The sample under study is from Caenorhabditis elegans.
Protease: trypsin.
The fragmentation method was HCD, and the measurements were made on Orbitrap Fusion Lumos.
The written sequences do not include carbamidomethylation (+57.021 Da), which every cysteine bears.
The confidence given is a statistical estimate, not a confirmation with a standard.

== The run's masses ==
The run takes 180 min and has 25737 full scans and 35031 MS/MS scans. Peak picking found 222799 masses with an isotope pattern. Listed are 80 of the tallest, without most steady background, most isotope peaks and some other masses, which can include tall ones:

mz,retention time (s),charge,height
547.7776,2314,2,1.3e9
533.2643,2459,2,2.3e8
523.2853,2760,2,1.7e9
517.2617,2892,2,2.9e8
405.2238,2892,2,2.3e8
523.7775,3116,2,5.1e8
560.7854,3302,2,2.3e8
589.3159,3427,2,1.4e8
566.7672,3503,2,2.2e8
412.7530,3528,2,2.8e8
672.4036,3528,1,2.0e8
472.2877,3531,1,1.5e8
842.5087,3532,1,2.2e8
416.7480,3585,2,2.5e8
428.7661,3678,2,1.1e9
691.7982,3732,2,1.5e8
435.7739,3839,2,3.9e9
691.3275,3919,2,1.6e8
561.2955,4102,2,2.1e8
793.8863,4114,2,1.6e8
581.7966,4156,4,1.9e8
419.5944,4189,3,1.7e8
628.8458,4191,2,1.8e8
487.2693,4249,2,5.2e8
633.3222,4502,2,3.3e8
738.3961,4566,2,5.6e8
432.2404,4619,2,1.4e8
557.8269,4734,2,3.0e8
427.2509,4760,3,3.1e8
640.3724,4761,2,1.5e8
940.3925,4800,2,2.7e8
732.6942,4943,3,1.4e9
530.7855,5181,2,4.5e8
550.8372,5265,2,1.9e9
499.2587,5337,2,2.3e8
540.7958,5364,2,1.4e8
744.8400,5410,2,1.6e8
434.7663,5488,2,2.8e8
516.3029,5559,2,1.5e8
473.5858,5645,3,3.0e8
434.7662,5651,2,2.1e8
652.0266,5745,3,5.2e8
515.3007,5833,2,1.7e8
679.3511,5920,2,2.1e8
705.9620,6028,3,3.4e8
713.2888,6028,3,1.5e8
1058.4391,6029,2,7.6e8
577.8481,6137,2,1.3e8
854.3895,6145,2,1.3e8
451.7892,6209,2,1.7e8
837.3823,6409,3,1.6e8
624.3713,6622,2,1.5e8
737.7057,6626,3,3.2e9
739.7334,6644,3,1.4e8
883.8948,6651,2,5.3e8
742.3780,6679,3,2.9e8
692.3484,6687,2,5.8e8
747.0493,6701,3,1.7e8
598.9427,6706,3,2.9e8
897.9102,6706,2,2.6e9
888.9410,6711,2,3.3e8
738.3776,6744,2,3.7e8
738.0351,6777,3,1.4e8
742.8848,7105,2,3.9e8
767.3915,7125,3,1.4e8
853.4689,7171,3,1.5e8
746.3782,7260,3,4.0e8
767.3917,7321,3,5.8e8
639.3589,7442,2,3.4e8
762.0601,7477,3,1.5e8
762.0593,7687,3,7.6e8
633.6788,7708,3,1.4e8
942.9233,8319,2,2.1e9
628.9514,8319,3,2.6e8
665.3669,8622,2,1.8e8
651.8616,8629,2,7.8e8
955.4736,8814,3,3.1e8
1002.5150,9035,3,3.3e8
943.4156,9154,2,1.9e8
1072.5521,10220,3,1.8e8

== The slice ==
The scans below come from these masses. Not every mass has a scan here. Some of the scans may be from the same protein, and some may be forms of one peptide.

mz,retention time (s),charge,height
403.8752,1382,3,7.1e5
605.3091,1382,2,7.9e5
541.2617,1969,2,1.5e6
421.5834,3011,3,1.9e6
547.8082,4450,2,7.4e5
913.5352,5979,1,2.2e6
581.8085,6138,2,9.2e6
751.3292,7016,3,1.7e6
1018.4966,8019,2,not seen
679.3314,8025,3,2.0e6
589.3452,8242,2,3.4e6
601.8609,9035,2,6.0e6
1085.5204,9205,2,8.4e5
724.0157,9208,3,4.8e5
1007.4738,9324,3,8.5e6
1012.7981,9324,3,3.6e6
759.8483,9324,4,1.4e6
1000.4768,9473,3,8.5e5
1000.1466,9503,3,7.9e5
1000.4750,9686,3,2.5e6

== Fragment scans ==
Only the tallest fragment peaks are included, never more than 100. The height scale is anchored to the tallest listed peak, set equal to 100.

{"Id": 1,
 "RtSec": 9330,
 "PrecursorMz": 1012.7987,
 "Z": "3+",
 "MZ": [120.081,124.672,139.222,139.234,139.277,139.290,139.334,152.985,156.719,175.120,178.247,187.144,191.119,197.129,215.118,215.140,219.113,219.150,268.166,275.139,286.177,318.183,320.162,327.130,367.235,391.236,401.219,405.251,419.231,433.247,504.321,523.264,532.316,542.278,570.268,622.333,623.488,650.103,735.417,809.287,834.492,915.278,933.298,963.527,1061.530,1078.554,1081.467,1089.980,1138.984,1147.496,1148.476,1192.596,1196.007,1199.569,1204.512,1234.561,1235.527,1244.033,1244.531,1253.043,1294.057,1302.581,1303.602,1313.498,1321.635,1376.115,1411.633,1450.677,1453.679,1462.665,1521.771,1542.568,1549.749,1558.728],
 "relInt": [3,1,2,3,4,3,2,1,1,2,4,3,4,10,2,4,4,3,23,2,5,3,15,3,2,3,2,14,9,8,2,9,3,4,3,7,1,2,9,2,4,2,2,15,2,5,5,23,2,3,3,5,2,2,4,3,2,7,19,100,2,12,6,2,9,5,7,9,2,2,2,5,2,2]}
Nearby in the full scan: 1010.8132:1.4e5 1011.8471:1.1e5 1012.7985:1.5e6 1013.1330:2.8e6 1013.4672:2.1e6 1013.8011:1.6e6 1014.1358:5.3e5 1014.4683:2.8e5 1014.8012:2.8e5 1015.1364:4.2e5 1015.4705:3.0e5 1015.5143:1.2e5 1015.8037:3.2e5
Marked peaks: [(175.120, "y1+ +R"), (523.264, "y5+"), (622.333, "y6+ +V"), (735.417, "y7+ +L"), (834.492, "y8+ +V"), (963.527, "y9+ +E"), (1078.554, "y10+ +D"), (1192.596, "y11+ +N"), (1321.635, "y12+ +E"), (1450.677, "y13+ +E"), (1549.749, "y14+ +V"), (1147.496, "y20++"), (1204.512, "y21++ +N"), (1253.043, "y22++ +P"), (1302.581, "y23++ +V"), (1376.115, "y24++ +F"), (1411.633, "y25++ +A"), (215.140, "b2+ +IT"), (286.177, "b3+ +A"), (433.247, "b4+ +F"), (532.316, "b5+ +V"), (215.118, "y2-NH3+"), (1061.530, "y10-NH3+"), (1138.984, "y20-NH3++"), (1196.007, "y21-NH3++"), (1244.033, "y22-H2O++"), (1244.531, "y22-NH3++"), (1294.057, "y23-NH3++"), (197.129, "b2-H2O+"), (268.166, "b3-H2O+"), (187.144, "a2+"), (405.251, "a4+"), (504.321, "a5+"), (191.119, "int(AF-CO)"), (219.113, "int(AF)"), (318.183, "int(AFV)"), (320.162, "int(TAF)"), (419.231, "int(TAFV)"), (120.081, "F immonium")]
Rank 1: ITAFVPNDGCLNFVEENDEVLVSGFGR and a potassium ion in place of a proton (+37.956 Da), position not fixed by the fragments, probability 90%
Protein: Small ribosomal subunit protein uS12 (rps-23, Q19877)

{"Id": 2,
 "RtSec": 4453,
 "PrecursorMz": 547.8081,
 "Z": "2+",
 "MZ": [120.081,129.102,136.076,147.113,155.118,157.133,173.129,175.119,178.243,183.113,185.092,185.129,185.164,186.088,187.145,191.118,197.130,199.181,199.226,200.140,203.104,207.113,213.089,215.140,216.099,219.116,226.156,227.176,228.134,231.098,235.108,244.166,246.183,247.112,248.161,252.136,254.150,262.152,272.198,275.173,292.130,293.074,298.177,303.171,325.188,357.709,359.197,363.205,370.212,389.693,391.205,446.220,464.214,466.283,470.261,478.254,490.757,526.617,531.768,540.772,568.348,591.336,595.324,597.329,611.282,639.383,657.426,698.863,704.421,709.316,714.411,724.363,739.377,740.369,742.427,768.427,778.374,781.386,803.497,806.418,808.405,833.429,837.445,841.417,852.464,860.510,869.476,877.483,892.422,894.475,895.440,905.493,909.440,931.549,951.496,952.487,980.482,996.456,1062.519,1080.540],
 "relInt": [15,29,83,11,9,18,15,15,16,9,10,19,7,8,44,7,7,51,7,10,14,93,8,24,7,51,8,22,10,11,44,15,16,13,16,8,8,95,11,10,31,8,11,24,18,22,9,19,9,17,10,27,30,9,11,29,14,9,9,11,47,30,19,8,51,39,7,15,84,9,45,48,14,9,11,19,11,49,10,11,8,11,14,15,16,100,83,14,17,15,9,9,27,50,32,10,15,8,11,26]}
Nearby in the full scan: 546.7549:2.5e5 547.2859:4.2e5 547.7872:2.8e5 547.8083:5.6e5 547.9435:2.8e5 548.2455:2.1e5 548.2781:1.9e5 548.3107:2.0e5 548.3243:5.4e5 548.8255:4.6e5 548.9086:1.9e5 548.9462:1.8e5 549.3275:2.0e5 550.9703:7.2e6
Marked peaks: [(147.113, "y1+ +K"), (248.161, "y2+ +T"), (478.254, "y4+ +TE"), (591.336, "y5+ +I"), (704.421, "y6+ +L"), (803.497, "y7+ +V"), (860.510, "y8+ +G"), (931.549, "y9+ +A"), (466.283, "y9++"), (235.108, "b2+ +YA"), (292.130, "b3+ +G"), (129.102, "y1-H2O+"), (359.197, "y3-H2O+"), (207.113, "a2+"), (228.134, "int(AGV)"), (136.076, "Y immonium")]
Rank 1: YAGVLITETK, probability 99%
Protein: Putative pseudouridine synthase B0024.11 (B0024.11, Q17426)

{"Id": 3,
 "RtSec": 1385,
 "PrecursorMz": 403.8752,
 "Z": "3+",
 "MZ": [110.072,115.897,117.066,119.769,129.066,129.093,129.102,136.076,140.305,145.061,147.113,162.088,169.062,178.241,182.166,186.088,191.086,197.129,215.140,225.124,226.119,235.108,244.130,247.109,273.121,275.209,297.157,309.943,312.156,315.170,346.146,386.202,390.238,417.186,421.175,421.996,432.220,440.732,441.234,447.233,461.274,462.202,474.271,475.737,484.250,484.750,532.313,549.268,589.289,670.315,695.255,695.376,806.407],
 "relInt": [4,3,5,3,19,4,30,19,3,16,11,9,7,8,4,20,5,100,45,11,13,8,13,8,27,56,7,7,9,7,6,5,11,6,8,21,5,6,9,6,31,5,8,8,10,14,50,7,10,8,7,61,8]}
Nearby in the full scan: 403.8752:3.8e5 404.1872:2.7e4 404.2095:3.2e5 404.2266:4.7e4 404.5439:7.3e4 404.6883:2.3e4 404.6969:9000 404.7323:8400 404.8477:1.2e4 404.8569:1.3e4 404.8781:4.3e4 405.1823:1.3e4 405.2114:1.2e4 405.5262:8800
Marked peaks: [(147.113, "y1+ +K"), (275.209, "y2+ +K"), (390.238, "y3+ +D"), (461.274, "y4+ +A"), (532.313, "y5+ +A"), (695.376, "y6+ +Y"), (440.732, "y8++ +GQ"), (484.250, "y9++ +S"), (129.102, "y1-H2O+"), (806.407, "y7-NH3+"), (432.220, "y8-NH3++"), (475.737, "y9-NH3++"), (225.124, "b2-H2O+"), (312.156, "b3-H2O+"), (215.140, "a2+"), (117.066, "int(SG-CO)"), (145.061, "int(SG)"), (186.088, "int(GQ)"), (235.108, "int(YA)"), (244.130, "int(DK)"), (273.121, "int(SGQ)"), (315.170, "int(ADK)"), (421.175, "int(YAAD)"), (136.076, "Y immonium")]
Rank 1: EISGQYAADKK, probability 99%
Protein: Translocon-associated protein subunit gamma (trap-3, Q95XS1)

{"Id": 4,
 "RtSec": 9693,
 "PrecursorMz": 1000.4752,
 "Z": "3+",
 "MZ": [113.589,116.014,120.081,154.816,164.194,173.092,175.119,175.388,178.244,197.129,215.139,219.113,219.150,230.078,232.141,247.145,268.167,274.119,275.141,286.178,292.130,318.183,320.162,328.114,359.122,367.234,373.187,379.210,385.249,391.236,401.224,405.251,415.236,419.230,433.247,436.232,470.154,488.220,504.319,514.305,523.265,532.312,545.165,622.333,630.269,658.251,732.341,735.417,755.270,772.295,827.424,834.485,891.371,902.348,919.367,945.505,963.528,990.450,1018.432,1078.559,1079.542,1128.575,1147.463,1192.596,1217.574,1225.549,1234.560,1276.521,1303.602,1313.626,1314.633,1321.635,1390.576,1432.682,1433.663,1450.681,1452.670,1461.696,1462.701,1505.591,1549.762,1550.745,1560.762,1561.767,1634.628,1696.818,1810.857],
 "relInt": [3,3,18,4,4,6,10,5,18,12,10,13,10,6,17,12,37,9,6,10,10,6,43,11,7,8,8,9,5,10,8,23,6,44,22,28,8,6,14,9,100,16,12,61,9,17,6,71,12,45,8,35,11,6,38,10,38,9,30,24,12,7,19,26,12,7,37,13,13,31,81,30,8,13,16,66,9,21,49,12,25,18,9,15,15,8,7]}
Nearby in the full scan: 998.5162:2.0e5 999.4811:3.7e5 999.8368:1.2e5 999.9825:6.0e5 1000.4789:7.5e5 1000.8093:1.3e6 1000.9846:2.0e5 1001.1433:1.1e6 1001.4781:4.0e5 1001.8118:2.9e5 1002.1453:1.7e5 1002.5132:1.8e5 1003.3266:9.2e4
Relative to scan 1, the neutral mass is about 36.97 Da lighter. Recurring here: that scan's y5+, y6+, y7+, y8+, y9+, y10+, y11+ and y12+. Moved by the same mass, divided by the ion's charge: scan 1's y22++ to 1234.560.
Marked peaks: [(175.119, "y1+ +R"), (232.141, "y2+ +G"), (379.210, "y3+ +F"), (436.232, "y4+ +G"), (523.265, "y5+ +S"), (622.333, "y6+ +V"), (735.417, "y7+ +L"), (834.485, "y8+ +V"), (963.528, "y9+ +E"), (1078.559, "y10+ +D"), (1192.596, "y11+ +N"), (1321.635, "y12+ +E"), (1696.818, "y15+ +FVE"), (1810.857, "y16+ +N"), (1234.560, "y22++"), (215.139, "b2+ +IT"), (286.178, "b3+ +A"), (433.247, "b4+ +F"), (532.312, "b5+ +V"), (1303.602, "b12+"), (1450.681, "b13+ +F"), (945.505, "y9-H2O+"), (1225.549, "y22-H2O++"), (197.129, "b2-H2O+"), (268.167, "b3-H2O+"), (415.236, "b4-H2O+"), (514.305, "b5-H2O+"), (1433.663, "b13-NH3+"), (405.251, "a4+"), (504.319, "a5+"), (173.092, "int(TA)"), (219.113, "int(AF)"), (219.150, "int(FV-CO)"), (230.078, "int(ND)"), (247.145, "int(FV)"), (274.119, "int(SGF-H2O)"), (292.130, "int(SGF)"), (318.183, "int(AFV)"), (320.162, "int(TAF)"), (328.114, "int(PN(deam)D)"), (359.122, "int(END)"), (419.230, "int(TAFV)"), (545.165, "int(PN(deam)DGC)"), (658.251, "int(PN(deam)DGCL)"), (120.081, "F immonium")]
Rank 1: ITAFVPN(deam)DGCLNFVEENDEVLVSGFGR, probability 70% / ITAFVPNDGCLN(deam)FVEENDEVLVSGFGR, probability 25%
Protein: Small ribosomal subunit protein uS12 (rps-23, Q19877)

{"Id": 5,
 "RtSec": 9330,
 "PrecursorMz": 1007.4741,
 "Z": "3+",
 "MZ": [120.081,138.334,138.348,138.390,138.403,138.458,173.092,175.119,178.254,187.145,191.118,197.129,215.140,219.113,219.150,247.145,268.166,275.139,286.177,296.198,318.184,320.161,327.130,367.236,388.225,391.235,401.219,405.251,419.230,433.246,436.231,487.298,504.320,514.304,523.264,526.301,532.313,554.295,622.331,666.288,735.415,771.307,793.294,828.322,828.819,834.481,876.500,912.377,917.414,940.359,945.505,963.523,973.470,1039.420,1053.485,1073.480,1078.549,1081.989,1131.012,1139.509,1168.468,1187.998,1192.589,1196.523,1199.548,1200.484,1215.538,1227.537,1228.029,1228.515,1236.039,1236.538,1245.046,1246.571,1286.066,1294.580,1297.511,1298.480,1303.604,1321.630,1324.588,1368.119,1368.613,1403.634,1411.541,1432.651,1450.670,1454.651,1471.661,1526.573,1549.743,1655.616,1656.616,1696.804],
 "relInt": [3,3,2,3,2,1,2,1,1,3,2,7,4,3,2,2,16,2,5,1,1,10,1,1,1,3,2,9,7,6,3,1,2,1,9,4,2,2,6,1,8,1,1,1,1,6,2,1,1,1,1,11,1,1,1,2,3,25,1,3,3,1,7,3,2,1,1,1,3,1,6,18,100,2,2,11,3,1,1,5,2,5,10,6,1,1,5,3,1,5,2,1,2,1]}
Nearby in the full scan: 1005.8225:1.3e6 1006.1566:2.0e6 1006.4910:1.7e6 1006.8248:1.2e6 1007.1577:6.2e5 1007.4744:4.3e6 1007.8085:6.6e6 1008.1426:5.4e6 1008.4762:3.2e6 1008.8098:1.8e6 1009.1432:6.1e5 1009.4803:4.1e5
Marked peaks: no assignments
Rank 1: no confident match

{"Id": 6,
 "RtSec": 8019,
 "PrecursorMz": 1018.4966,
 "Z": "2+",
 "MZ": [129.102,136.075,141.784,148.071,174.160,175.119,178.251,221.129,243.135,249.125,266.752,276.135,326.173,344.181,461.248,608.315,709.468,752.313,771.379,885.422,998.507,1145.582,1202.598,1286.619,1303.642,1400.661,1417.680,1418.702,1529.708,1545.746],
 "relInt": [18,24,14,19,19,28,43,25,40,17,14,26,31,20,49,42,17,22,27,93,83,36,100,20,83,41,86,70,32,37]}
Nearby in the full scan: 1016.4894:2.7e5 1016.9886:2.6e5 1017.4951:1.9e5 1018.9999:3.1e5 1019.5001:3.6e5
Marked peaks: [(175.119, "y1+ +R"), (461.248, "y4+ +GTQ"), (608.315, "y5+ +F"), (771.379, "y6+ +Y"), (885.422, "y7+ +N"), (998.507, "y8+ +I"), (1145.582, "y9+ +F"), (1202.598, "y10+ +G"), (1303.642, "y11+ +T"), (1417.680, "y12+ +N"), (1545.746, "y13+ +Q"), (243.135, "b2+ +LE"), (344.181, "b3+ +T"), (1286.619, "y11-NH3+"), (1400.661, "y12-NH3+"), (326.173, "b3-H2O+"), (221.129, "int(TF-CO)"), (249.125, "int(TF)"), (276.135, "int(FQ)"), (136.075, "Y immonium")]
Rank 1: LETFQNTGFINYFGTQR, probability 99%
Protein: Putative pseudouridine synthase B0024.11 (B0024.11, Q17426)

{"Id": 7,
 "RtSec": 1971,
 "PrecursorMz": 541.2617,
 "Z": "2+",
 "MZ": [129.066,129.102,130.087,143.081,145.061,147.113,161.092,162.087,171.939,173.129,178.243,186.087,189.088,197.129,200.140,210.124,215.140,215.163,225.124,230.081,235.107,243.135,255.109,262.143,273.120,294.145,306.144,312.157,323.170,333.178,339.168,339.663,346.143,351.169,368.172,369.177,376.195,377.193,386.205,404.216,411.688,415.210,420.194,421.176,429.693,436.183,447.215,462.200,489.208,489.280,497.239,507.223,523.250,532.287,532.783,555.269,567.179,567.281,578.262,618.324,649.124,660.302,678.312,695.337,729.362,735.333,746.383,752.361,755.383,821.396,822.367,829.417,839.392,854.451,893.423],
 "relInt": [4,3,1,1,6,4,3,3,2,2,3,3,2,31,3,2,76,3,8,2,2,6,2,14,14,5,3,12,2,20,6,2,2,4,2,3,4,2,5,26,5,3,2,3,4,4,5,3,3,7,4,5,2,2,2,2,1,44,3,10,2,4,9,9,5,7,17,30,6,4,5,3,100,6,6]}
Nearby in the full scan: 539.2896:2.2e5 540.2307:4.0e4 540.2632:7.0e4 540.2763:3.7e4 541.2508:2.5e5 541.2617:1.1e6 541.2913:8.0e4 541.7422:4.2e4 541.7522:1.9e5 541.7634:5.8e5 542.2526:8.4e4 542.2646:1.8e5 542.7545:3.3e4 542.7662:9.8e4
Against scan 3, this peptide measures about 128.09 Da lighter. Shared peaks include scan 3's y1+. Moved by the same mass: that scan's y3+ to 262.143 (y2+ here), y4+ to 333.178 (y3+ here), y5+ to 404.216 (y4+ here), y6+ to 567.281 (y5+ here).
Marked peaks: [(147.113, "y1+ +K"), (262.143, "y2+ +D"), (333.178, "y3+ +A"), (404.216, "y4+ +A"), (567.281, "y5+ +Y"), (695.337, "y6+ +Q"), (752.361, "y7+ +G"), (839.392, "y8+ +S"), (243.135, "b2+ +EI"), (678.312, "b6+"), (129.102, "y1-H2O+"), (130.087, "y1-NH3+"), (386.205, "y4-H2O+"), (339.168, "y6-H2O++"), (339.663, "y6-NH3++"), (735.333, "y7-NH3+"), (368.172, "y7-NH3++"), (822.367, "y8-NH3+"), (411.688, "y8-NH3++"), (225.124, "b2-H2O+"), (312.157, "b3-H2O+"), (369.177, "b4-H2O+"), (497.239, "b5-H2O+"), (660.302, "b6-H2O+"), (215.140, "a2+"), (143.081, "int(AA)"), (145.061, "int(SG)"), (186.087, "int(GQ)"), (235.107, "int(YA)"), (255.109, "int(SGQ-H2O)"), (273.120, "int(SGQ)"), (306.144, "int(YAA)"), (421.176, "int(YAAD)"), (436.183, "int(SGQY)")]
Rank 1: EISGQYAADK, probability 99%
Protein: Translocon-associated protein subunit gamma (trap-3, Q95XS1)

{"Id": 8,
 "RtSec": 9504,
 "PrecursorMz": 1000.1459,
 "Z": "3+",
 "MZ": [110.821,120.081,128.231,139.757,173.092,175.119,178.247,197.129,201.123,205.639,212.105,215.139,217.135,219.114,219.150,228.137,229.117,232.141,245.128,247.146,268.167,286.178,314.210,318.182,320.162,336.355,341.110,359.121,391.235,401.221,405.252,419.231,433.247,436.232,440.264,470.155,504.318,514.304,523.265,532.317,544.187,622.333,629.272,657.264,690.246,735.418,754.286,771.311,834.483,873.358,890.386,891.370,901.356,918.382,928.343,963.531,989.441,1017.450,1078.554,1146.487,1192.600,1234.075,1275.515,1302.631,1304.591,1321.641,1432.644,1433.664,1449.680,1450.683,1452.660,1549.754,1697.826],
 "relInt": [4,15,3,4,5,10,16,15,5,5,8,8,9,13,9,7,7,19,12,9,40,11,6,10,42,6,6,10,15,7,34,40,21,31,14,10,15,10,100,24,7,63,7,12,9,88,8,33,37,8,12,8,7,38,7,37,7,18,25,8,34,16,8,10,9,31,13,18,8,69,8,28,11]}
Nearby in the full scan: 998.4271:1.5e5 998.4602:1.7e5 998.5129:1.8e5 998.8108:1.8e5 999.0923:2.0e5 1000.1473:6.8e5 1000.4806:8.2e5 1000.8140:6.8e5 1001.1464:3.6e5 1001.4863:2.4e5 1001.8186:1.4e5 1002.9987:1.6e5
Relative to scan 1, the neutral mass is about 37.96 Da lighter. Shared peaks include that scan's y7+, y8+, y9+, y10+, y11+, y12+, y13+ and y14+. Shifted by that mass, divided by the ion's charge: scan 1's y22++ to 1234.075.
Marked peaks: [(175.119, "y1+ +R"), (232.141, "y2+ +G"), (436.232, "y4+ +GF"), (523.265, "y5+ +S"), (622.333, "y6+ +V"), (735.418, "y7+ +L"), (834.483, "y8+ +V"), (963.531, "y9+ +E"), (1078.554, "y10+ +D"), (1192.600, "y11+ +N"), (1321.641, "y12+ +E"), (1450.683, "y13+ +E"), (1549.754, "y14+ +V"), (1234.075, "y22++"), (215.139, "b2+ +IT"), (286.178, "b3+ +A"), (433.247, "b4+ +F"), (532.317, "b5+ +V"), (1302.631, "b12+"), (1449.680, "b13+ +F"), (1433.664, "y13-NH3+"), (197.129, "b2-H2O+"), (268.167, "b3-H2O+"), (514.304, "b5-H2O+"), (405.252, "a4+"), (504.318, "a5+"), (173.092, "int(TA)"), (201.123, "int(VE-CO)"), (212.105, "int(PN)"), (219.114, "int(AF)"), (219.150, "int(FV-CO)"), (228.137, "int(LN)"), (229.117, "int(VE)"), (247.146, "int(FV)"), (318.182, "int(AFV)"), (320.162, "int(TAF)"), (341.110, "int(END-H2O)"), (359.121, "int(END)"), (419.231, "int(TAFV)"), (544.187, "int(PNDGC)"), (120.081, "F immonium")]
Rank 1: ITAFVPNDGCLNFVEENDEVLVSGFGR, probability 99%
Protein: Small ribosomal subunit protein uS12 (rps-23, Q19877)

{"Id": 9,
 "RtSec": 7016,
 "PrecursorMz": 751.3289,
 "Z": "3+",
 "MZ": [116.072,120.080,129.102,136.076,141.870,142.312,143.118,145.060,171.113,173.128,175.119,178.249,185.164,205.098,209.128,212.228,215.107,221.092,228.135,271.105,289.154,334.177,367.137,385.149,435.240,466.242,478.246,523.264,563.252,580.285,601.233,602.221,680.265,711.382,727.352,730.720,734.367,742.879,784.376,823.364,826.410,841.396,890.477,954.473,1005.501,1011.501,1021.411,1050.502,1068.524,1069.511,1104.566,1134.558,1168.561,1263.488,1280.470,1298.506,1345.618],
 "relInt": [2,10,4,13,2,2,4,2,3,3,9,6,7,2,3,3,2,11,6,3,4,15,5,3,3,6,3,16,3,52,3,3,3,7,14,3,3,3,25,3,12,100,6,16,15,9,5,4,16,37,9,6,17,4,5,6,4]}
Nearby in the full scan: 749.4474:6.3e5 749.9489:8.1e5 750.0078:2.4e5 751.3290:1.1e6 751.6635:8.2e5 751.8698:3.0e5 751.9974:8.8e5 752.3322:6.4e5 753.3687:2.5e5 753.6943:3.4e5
Marked peaks: no assignments
Rank 1: unassigned

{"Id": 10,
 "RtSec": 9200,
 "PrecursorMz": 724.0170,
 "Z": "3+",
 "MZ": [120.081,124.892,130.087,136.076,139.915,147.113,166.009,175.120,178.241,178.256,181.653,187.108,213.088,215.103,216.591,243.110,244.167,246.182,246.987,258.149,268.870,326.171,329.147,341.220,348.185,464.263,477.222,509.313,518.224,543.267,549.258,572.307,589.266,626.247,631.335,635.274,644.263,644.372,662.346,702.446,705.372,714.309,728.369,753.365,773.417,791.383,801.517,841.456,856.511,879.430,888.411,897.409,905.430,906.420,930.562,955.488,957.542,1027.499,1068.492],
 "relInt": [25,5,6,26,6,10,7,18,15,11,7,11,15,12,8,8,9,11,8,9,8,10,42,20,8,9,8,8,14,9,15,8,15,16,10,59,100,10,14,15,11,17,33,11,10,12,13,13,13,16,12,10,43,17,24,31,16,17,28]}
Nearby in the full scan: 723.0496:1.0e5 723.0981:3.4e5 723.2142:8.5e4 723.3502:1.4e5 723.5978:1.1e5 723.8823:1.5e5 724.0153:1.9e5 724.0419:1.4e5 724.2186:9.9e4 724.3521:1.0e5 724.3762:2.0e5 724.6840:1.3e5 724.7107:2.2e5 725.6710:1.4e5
Marked peaks: [(147.113, "y1+ +K"), (549.258, "y5+"), (662.346, "y6+ +L"), (791.383, "y7+ +E"), (905.430, "y8+ +N"), (1068.492, "y9+ +Y"), (518.224, "b5+"), (728.369, "b7+ +PL"), (841.456, "b8+ +L"), (955.488, "b9+ +N"), (130.087, "y1-NH3+"), (258.149, "y2-H2O+"), (888.411, "y8-NH3+"), (341.220, "int(LLN)"), (120.081, "F immonium"), (136.076, "Y immonium")]
Rank 1: FPGSEPLLNFYNELSDAEK, probability 99%
Protein: Probable UDP-N-acetylglucosamine pyrophosphorylase (C36A4.4, Q18493)

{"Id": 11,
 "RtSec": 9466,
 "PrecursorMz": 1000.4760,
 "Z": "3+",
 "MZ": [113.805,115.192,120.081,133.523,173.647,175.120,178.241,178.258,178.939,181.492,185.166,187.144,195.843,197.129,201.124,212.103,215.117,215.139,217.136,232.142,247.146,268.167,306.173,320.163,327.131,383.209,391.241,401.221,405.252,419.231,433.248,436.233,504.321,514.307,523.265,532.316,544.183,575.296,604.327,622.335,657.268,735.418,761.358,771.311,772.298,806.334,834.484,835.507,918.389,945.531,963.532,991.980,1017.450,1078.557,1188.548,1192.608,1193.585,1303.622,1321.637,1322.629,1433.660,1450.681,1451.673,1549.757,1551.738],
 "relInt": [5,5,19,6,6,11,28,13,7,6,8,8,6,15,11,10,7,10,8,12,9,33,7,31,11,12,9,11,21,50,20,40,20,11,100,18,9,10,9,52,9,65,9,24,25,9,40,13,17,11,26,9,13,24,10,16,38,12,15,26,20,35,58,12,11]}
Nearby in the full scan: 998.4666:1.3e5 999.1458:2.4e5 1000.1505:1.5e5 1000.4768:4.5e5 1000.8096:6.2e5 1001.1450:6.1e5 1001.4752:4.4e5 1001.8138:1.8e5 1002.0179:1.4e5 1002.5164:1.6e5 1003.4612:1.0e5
Relative to scan 8, this peptide measures about 0.99 Da heavier. Recurring here: scan 8's y2+, y4+, y5+, y6+, y7+, y8+, y9+ and y10+. Moved by the same mass: scan 8's y11+ to 1193.585, y12+ to 1322.629, y13+ to 1451.673.
Marked peaks: [(175.120, "y1+ +R"), (232.142, "y2+ +G"), (436.233, "y4+ +GF"), (523.265, "y5+ +S"), (622.335, "y6+ +V"), (735.418, "y7+ +L"), (834.484, "y8+ +V"), (963.532, "y9+ +E"), (1078.557, "y10+ +D"), (1193.585, "y11+ +N(deam)"), (1322.629, "y12+ +E"), (1451.673, "y13+ +E"), (215.139, "b2+ +IT"), (433.248, "b4+ +AF"), (532.316, "b5+ +V"), (215.117, "y2-NH3+"), (604.327, "y6-H2O+"), (1433.660, "y13-H2O+"), (197.129, "b2-H2O+"), (268.167, "b3-H2O+"), (514.307, "b5-H2O+"), (187.144, "a2+"), (405.252, "a4+"), (504.321, "a5+"), (212.103, "int(PN)"), (247.146, "int(FV)"), (320.163, "int(TAF)"), (327.131, "int(PND)"), (419.231, "int(TAFV)"), (544.183, "int(PNDGC)"), (657.268, "int(PNDGCL)"), (120.081, "F immonium")]
Rank 1: ITAFVPNDGCLNFVEEN(deam)DEVLVSGFGR, probability 55% / ITAFVPNDGCLN(deam)FVEENDEVLVSGFGR, probability 20% / ITAFVPN(deam)DGCLNFVEENDEVLVSGFGR, probability 20%
Protein: Small ribosomal subunit protein uS12 (rps-23, Q19877)

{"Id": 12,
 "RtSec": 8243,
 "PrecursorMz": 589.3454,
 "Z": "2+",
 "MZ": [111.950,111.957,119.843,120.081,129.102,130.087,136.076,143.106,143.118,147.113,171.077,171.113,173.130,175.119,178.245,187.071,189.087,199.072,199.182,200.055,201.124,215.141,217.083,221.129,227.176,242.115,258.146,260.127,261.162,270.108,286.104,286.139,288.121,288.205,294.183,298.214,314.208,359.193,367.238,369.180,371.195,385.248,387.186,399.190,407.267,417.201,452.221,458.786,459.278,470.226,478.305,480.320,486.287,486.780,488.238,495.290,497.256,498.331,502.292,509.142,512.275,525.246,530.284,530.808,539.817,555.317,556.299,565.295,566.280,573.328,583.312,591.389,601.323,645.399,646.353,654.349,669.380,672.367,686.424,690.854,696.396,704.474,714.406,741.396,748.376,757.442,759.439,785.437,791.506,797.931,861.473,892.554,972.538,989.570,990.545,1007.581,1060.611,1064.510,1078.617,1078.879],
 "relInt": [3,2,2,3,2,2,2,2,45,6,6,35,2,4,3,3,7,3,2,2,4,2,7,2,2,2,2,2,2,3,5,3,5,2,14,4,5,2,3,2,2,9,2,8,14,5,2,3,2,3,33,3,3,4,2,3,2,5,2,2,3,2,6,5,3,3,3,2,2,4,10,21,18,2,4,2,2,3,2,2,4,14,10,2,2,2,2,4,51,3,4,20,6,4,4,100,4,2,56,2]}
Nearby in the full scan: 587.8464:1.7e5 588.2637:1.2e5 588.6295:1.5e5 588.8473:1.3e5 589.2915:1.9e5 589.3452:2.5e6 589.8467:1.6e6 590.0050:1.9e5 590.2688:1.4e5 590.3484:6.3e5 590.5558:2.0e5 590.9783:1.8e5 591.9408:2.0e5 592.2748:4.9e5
Marked peaks: [(147.113, "y1+ +K"), (294.183, "y2+ +F"), (407.267, "y3+ +L"), (478.305, "y4+ +A"), (591.389, "y5+ +I"), (704.474, "y6+ +L"), (791.506, "y7+ +S"), (892.554, "y8+ +T"), (1007.581, "y9+ +N(deam)"), (1078.617, "y10+ +A"), (539.817, "y10++"), (171.113, "b2+ +VA"), (286.139, "b3+ +N(deam)"), (387.186, "b4+ +T"), (129.102, "y1-H2O+"), (130.087, "y1-NH3+"), (989.570, "y9-H2O+"), (495.290, "y9-H2O++"), (1060.611, "y10-H2O+"), (530.808, "y10-H2O++"), (369.180, "b4-H2O+"), (143.118, "a2+"), (258.146, "a3+"), (359.193, "a4+"), (171.077, "int(TS-H2O)"), (173.130, "int(SL-CO)"), (187.071, "int(AN(deam))"), (189.087, "int(TS)"), (199.072, "int(N(deam)T-H2O)"), (199.182, "int(LI-CO)"), (201.124, "int(SL)"), (217.083, "int(N(deam)T)"), (227.176, "int(LI)"), (261.162, "int(LF)"), (270.108, "int(AN(deam)T-H2O)"), (288.121, "int(AN(deam)T)"), (298.214, "int(LIA)"), (314.208, "int(SLI)"), (385.248, "int(SLIA)"), (417.201, "int(N(deam)TSL)"), (120.081, "F immonium")]
Rank 1: VAN(deam)TSLIALFK, probability 99%
Protein: Small ribosomal subunit protein uS12 (rps-23, Q19877)

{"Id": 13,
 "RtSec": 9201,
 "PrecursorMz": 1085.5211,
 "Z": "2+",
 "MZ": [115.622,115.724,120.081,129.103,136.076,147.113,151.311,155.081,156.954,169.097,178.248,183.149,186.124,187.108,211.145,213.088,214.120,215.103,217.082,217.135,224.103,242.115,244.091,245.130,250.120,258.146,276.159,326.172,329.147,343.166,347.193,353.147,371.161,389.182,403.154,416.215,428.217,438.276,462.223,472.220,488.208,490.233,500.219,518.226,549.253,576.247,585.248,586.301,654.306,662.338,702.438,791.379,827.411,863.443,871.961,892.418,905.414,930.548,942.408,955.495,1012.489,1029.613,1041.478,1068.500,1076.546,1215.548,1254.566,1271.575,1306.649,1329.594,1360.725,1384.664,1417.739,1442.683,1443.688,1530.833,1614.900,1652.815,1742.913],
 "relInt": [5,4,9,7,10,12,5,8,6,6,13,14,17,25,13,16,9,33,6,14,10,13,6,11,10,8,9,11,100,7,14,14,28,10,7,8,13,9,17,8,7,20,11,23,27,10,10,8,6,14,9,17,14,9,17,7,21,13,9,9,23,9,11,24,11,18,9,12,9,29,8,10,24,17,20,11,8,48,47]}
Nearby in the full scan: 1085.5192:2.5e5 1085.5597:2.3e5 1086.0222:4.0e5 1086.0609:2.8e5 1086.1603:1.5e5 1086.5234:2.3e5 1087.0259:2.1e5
Same neutral mass as scan 10, in a different charge state and at about the same time. The peaks in common include scan 10's b5+, b9+, y1+, y5+, y6+, y7+, y8+ and y9+.
Marked peaks: [(147.113, "y1+ +K"), (276.159, "y2+ +E"), (347.193, "y3+ +A"), (462.223, "y4+ +D"), (549.253, "y5+ +S"), (662.338, "y6+ +L"), (791.379, "y7+ +E"), (905.414, "y8+ +N"), (1068.500, "y9+ +Y"), (1215.548, "y10+ +F"), (1329.594, "y11+ +N"), (1442.683, "y12+ +L"), (1652.815, "y14+ +PL"), (245.130, "b2+ +FP"), (389.182, "b4+ +GS"), (518.226, "b5+ +E"), (955.495, "b9+"), (129.103, "y1-H2O+"), (258.146, "y2-H2O+"), (500.219, "b5-H2O+"), (217.135, "a2+"), (490.233, "a5+"), (224.103, "int(PGS-H2O)"), (242.115, "int(PGS)"), (120.081, "F immonium"), (136.076, "Y immonium"), (1443.688, "y12+ 13C")]
Rank 1: FPGSEPLLNFYNELSDAEK, probability 99%
Protein: Probable UDP-N-acetylglucosamine pyrophosphorylase (C36A4.4, Q18493)

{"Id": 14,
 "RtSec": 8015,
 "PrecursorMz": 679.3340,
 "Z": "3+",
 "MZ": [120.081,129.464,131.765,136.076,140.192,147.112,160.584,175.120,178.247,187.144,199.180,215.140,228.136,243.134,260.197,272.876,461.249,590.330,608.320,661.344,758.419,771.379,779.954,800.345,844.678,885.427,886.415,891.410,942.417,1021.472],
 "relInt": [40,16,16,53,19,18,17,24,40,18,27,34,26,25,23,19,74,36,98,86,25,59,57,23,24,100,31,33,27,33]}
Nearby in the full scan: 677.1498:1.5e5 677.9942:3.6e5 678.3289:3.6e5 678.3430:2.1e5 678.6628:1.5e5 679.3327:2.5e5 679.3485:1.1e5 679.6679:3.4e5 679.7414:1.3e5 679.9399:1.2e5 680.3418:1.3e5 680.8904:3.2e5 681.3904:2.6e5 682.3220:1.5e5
Same neutral mass as scan 6, in a different charge state and at about the same time. Recurring here: that scan's b2+, y1+, y4+, y5+, y6+ and y7+.
Marked peaks: [(175.120, "y1+ +R"), (461.249, "y4+ +GTQ"), (608.320, "y5+ +F"), (771.379, "y6+ +Y"), (885.427, "y7+ +N"), (243.134, "b2+ +LE"), (891.410, "b8+"), (1021.472, "b9-NH3+"), (215.140, "a2+"), (228.136, "int(IN)"), (120.081, "F immonium"), (136.076, "Y immonium")]
Rank 1: LETFQNTGFINYFGTQR, probability 90%
Protein: Putative pseudouridine synthase B0024.11 (B0024.11, Q17426)

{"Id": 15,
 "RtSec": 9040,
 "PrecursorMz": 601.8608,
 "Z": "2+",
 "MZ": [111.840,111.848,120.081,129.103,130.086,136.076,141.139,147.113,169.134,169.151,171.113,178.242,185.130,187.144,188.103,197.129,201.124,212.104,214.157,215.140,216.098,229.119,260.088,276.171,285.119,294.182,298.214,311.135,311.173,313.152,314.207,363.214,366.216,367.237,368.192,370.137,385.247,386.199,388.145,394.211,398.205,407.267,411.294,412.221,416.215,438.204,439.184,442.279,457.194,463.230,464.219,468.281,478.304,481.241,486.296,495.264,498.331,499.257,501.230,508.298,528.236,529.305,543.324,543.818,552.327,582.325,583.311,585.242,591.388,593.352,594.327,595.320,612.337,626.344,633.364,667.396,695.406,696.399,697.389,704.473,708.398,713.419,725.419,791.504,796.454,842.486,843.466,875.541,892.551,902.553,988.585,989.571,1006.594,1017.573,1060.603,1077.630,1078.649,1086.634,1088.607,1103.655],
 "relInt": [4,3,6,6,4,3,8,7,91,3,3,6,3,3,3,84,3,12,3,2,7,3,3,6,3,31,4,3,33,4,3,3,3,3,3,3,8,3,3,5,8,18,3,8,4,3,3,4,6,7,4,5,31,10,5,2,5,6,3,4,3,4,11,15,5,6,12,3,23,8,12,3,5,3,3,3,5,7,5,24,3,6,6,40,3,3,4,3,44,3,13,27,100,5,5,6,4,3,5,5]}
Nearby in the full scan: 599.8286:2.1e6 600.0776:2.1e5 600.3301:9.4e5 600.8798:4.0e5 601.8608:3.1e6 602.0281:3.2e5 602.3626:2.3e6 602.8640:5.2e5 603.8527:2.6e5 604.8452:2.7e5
Relative to scan 12, this peptide measures about 25.03 Da heavier. Recurring here: scan 12's y1+, y2+, y3+, y4+, y5+, y6+, y7+ and y8+. Shifted by that mass: scan 12's b3+ to 311.173, b4+ to 412.221.
Marked peaks: [(147.113, "y1+ +K"), (294.182, "y2+ +F"), (407.267, "y3+ +L"), (478.304, "y4+ +A"), (591.388, "y5+ +I"), (704.473, "y6+ +L"), (791.504, "y7+ +S"), (892.551, "y8+ +T"), (1006.594, "y9+ +N"), (1077.630, "y10+ +A"), (197.129, "b2+ +(+26)-VA"), (311.173, "b3+ +N"), (412.221, "b4+ +T"), (499.257, "b5+ +S"), (612.337, "b6+ +L"), (725.419, "b7+ +I"), (796.454, "b8+ +A"), (129.103, "y1-H2O+"), (130.086, "y1-NH3+"), (276.171, "y2-H2O+"), (988.585, "y9-H2O+"), (989.571, "y9-NH3+"), (1060.603, "y10-NH3+"), (394.211, "b4-H2O+"), (481.241, "b5-H2O+"), (594.327, "b6-H2O+"), (708.398, "b7-NH3+"), (169.134, "a2+"), (593.352, "parent-NH3++"), (185.130, "int(IA)"), (188.103, "int(NT-CO)"), (201.124, "int(SL)"), (216.098, "int(NT)"), (298.214, "int(LIA)"), (314.207, "int(SLI)"), (385.247, "int(SLIA)"), (416.215, "int(NTSL)"), (120.081, "F immonium")]
Rank 1: (+26)-VANTSLIALFK, probability 75% / something unlisted, probability 25%
Protein: Small ribosomal subunit protein uS12 (rps-23, Q19877), if the peptide is right

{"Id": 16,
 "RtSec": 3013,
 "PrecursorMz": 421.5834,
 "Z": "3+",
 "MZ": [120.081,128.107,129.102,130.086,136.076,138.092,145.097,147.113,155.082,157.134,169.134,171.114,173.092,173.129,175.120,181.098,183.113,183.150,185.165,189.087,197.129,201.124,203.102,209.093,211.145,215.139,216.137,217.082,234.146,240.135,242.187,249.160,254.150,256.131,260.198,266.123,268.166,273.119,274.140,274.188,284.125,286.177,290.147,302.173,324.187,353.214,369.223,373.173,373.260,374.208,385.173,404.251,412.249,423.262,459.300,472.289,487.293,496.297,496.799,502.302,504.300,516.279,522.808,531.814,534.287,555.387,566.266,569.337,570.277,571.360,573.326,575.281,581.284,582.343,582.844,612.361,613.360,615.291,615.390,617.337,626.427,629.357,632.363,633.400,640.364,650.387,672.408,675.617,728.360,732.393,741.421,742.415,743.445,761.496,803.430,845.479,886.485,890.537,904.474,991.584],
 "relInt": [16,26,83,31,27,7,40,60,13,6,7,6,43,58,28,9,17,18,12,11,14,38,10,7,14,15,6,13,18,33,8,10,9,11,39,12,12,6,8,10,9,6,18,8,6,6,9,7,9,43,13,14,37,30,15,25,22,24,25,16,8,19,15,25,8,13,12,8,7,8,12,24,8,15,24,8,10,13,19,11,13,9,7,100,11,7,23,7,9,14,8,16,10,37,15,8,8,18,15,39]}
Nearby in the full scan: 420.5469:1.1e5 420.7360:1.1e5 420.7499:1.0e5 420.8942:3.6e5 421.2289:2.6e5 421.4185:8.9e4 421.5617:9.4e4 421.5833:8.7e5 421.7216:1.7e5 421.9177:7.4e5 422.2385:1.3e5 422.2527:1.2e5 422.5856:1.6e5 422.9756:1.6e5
Marked peaks: [(147.113, "y1+ +K"), (260.198, "y2+ +L"), (423.262, "y3+ +Y"), (633.400, "y5+ +PI"), (761.496, "y6+ +K"), (890.537, "y7+ +E"), (991.584, "y8+ +T"), (496.297, "y8++"), (531.814, "y9++ +A"), (582.343, "y10++ +T"), (201.124, "b2+ +VT"), (129.102, "y1-H2O+"), (130.086, "y1-NH3+"), (242.187, "y2-H2O+"), (487.293, "y8-H2O++"), (522.808, "y9-H2O++"), (183.113, "b2-H2O+"), (254.150, "b3-H2O+"), (173.129, "a2+"), (256.131, "int(TAT-H2O)"), (274.140, "int(TAT)"), (374.208, "int(PIY)"), (502.302, "int(KPIY)"), (136.076, "Y immonium"), (496.799, "y8++ 13C")]
Rank 1: VTATEKPIYLK, probability 99%
Protein: Probable UDP-N-acetylglucosamine pyrophosphorylase (C36A4.4, Q18493)

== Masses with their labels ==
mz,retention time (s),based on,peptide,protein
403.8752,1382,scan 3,EISGQYAADKK,trap-3
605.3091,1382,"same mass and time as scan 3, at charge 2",EISGQYAADKK,trap-3
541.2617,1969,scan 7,EISGQYAADK,trap-3
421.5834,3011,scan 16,VTATEKPIYLK,C36A4.4
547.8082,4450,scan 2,YAGVLITETK,B0024.11
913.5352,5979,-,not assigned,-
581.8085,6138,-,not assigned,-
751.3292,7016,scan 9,not assigned,-
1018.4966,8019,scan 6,LETFQNTGFINYFGTQR,B0024.11
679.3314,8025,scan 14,LETFQNTGFINYFGTQR,B0024.11
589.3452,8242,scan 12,VAN(deam)TSLIALFK,rps-23
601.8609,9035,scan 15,(+26)-VANTSLIALFK (uncertain),"rps-23, if the peptide is right"
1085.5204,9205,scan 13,FPGSEPLLNFYNELSDAEK,C36A4.4
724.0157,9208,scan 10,FPGSEPLLNFYNELSDAEK,C36A4.4
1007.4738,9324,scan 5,not assigned,-
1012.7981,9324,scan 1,ITAFVPNDGCLNFVEENDEVLVSGFGR with a potassium ion in place of a proton (+37.956 Da) (unlocalised),rps-23
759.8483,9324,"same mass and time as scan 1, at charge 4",ITAFVPNDGCLNFVEENDEVLVSGFGR with a potassium ion in place of a proton (+37.956 Da) (unlocalised),rps-23
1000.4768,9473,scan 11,ITAFVPNDGCLNFVEEN(deam)DEVLVSGFGR (site uncertain),rps-23
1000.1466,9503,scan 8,ITAFVPNDGCLNFVEENDEVLVSGFGR,rps-23
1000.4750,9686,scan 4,ITAFVPN(deam)DGCLNFVEENDEVLVSGFGR (site uncertain),rps-23

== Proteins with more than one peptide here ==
- Scans 1, 4, 8, 11 and 12: 2 peptides of Small ribosomal subunit protein uS12 (rps-23, Q19877). These scans cover residues 81-107 and 125-135 of its 143 residues. Scan 15 may belong here too.
- Scans 2, 6 and 14: 2 peptides of Putative pseudouridine synthase B0024.11 (B0024.11, Q17426). These scans cover residues 115-124 and 258-274 of its 577 residues.
- Scans 3 and 7: 2 peptides of Translocon-associated protein subunit gamma (trap-3, Q95XS1). These scans cover residues 94-104 of its 178 residues.
- Scans 10, 13 and 16: 2 peptides of Probable UDP-N-acetylglucosamine pyrophosphorylase (C36A4.4, Q18493). These scans cover residues 15-33 and 439-449 of its 484 residues.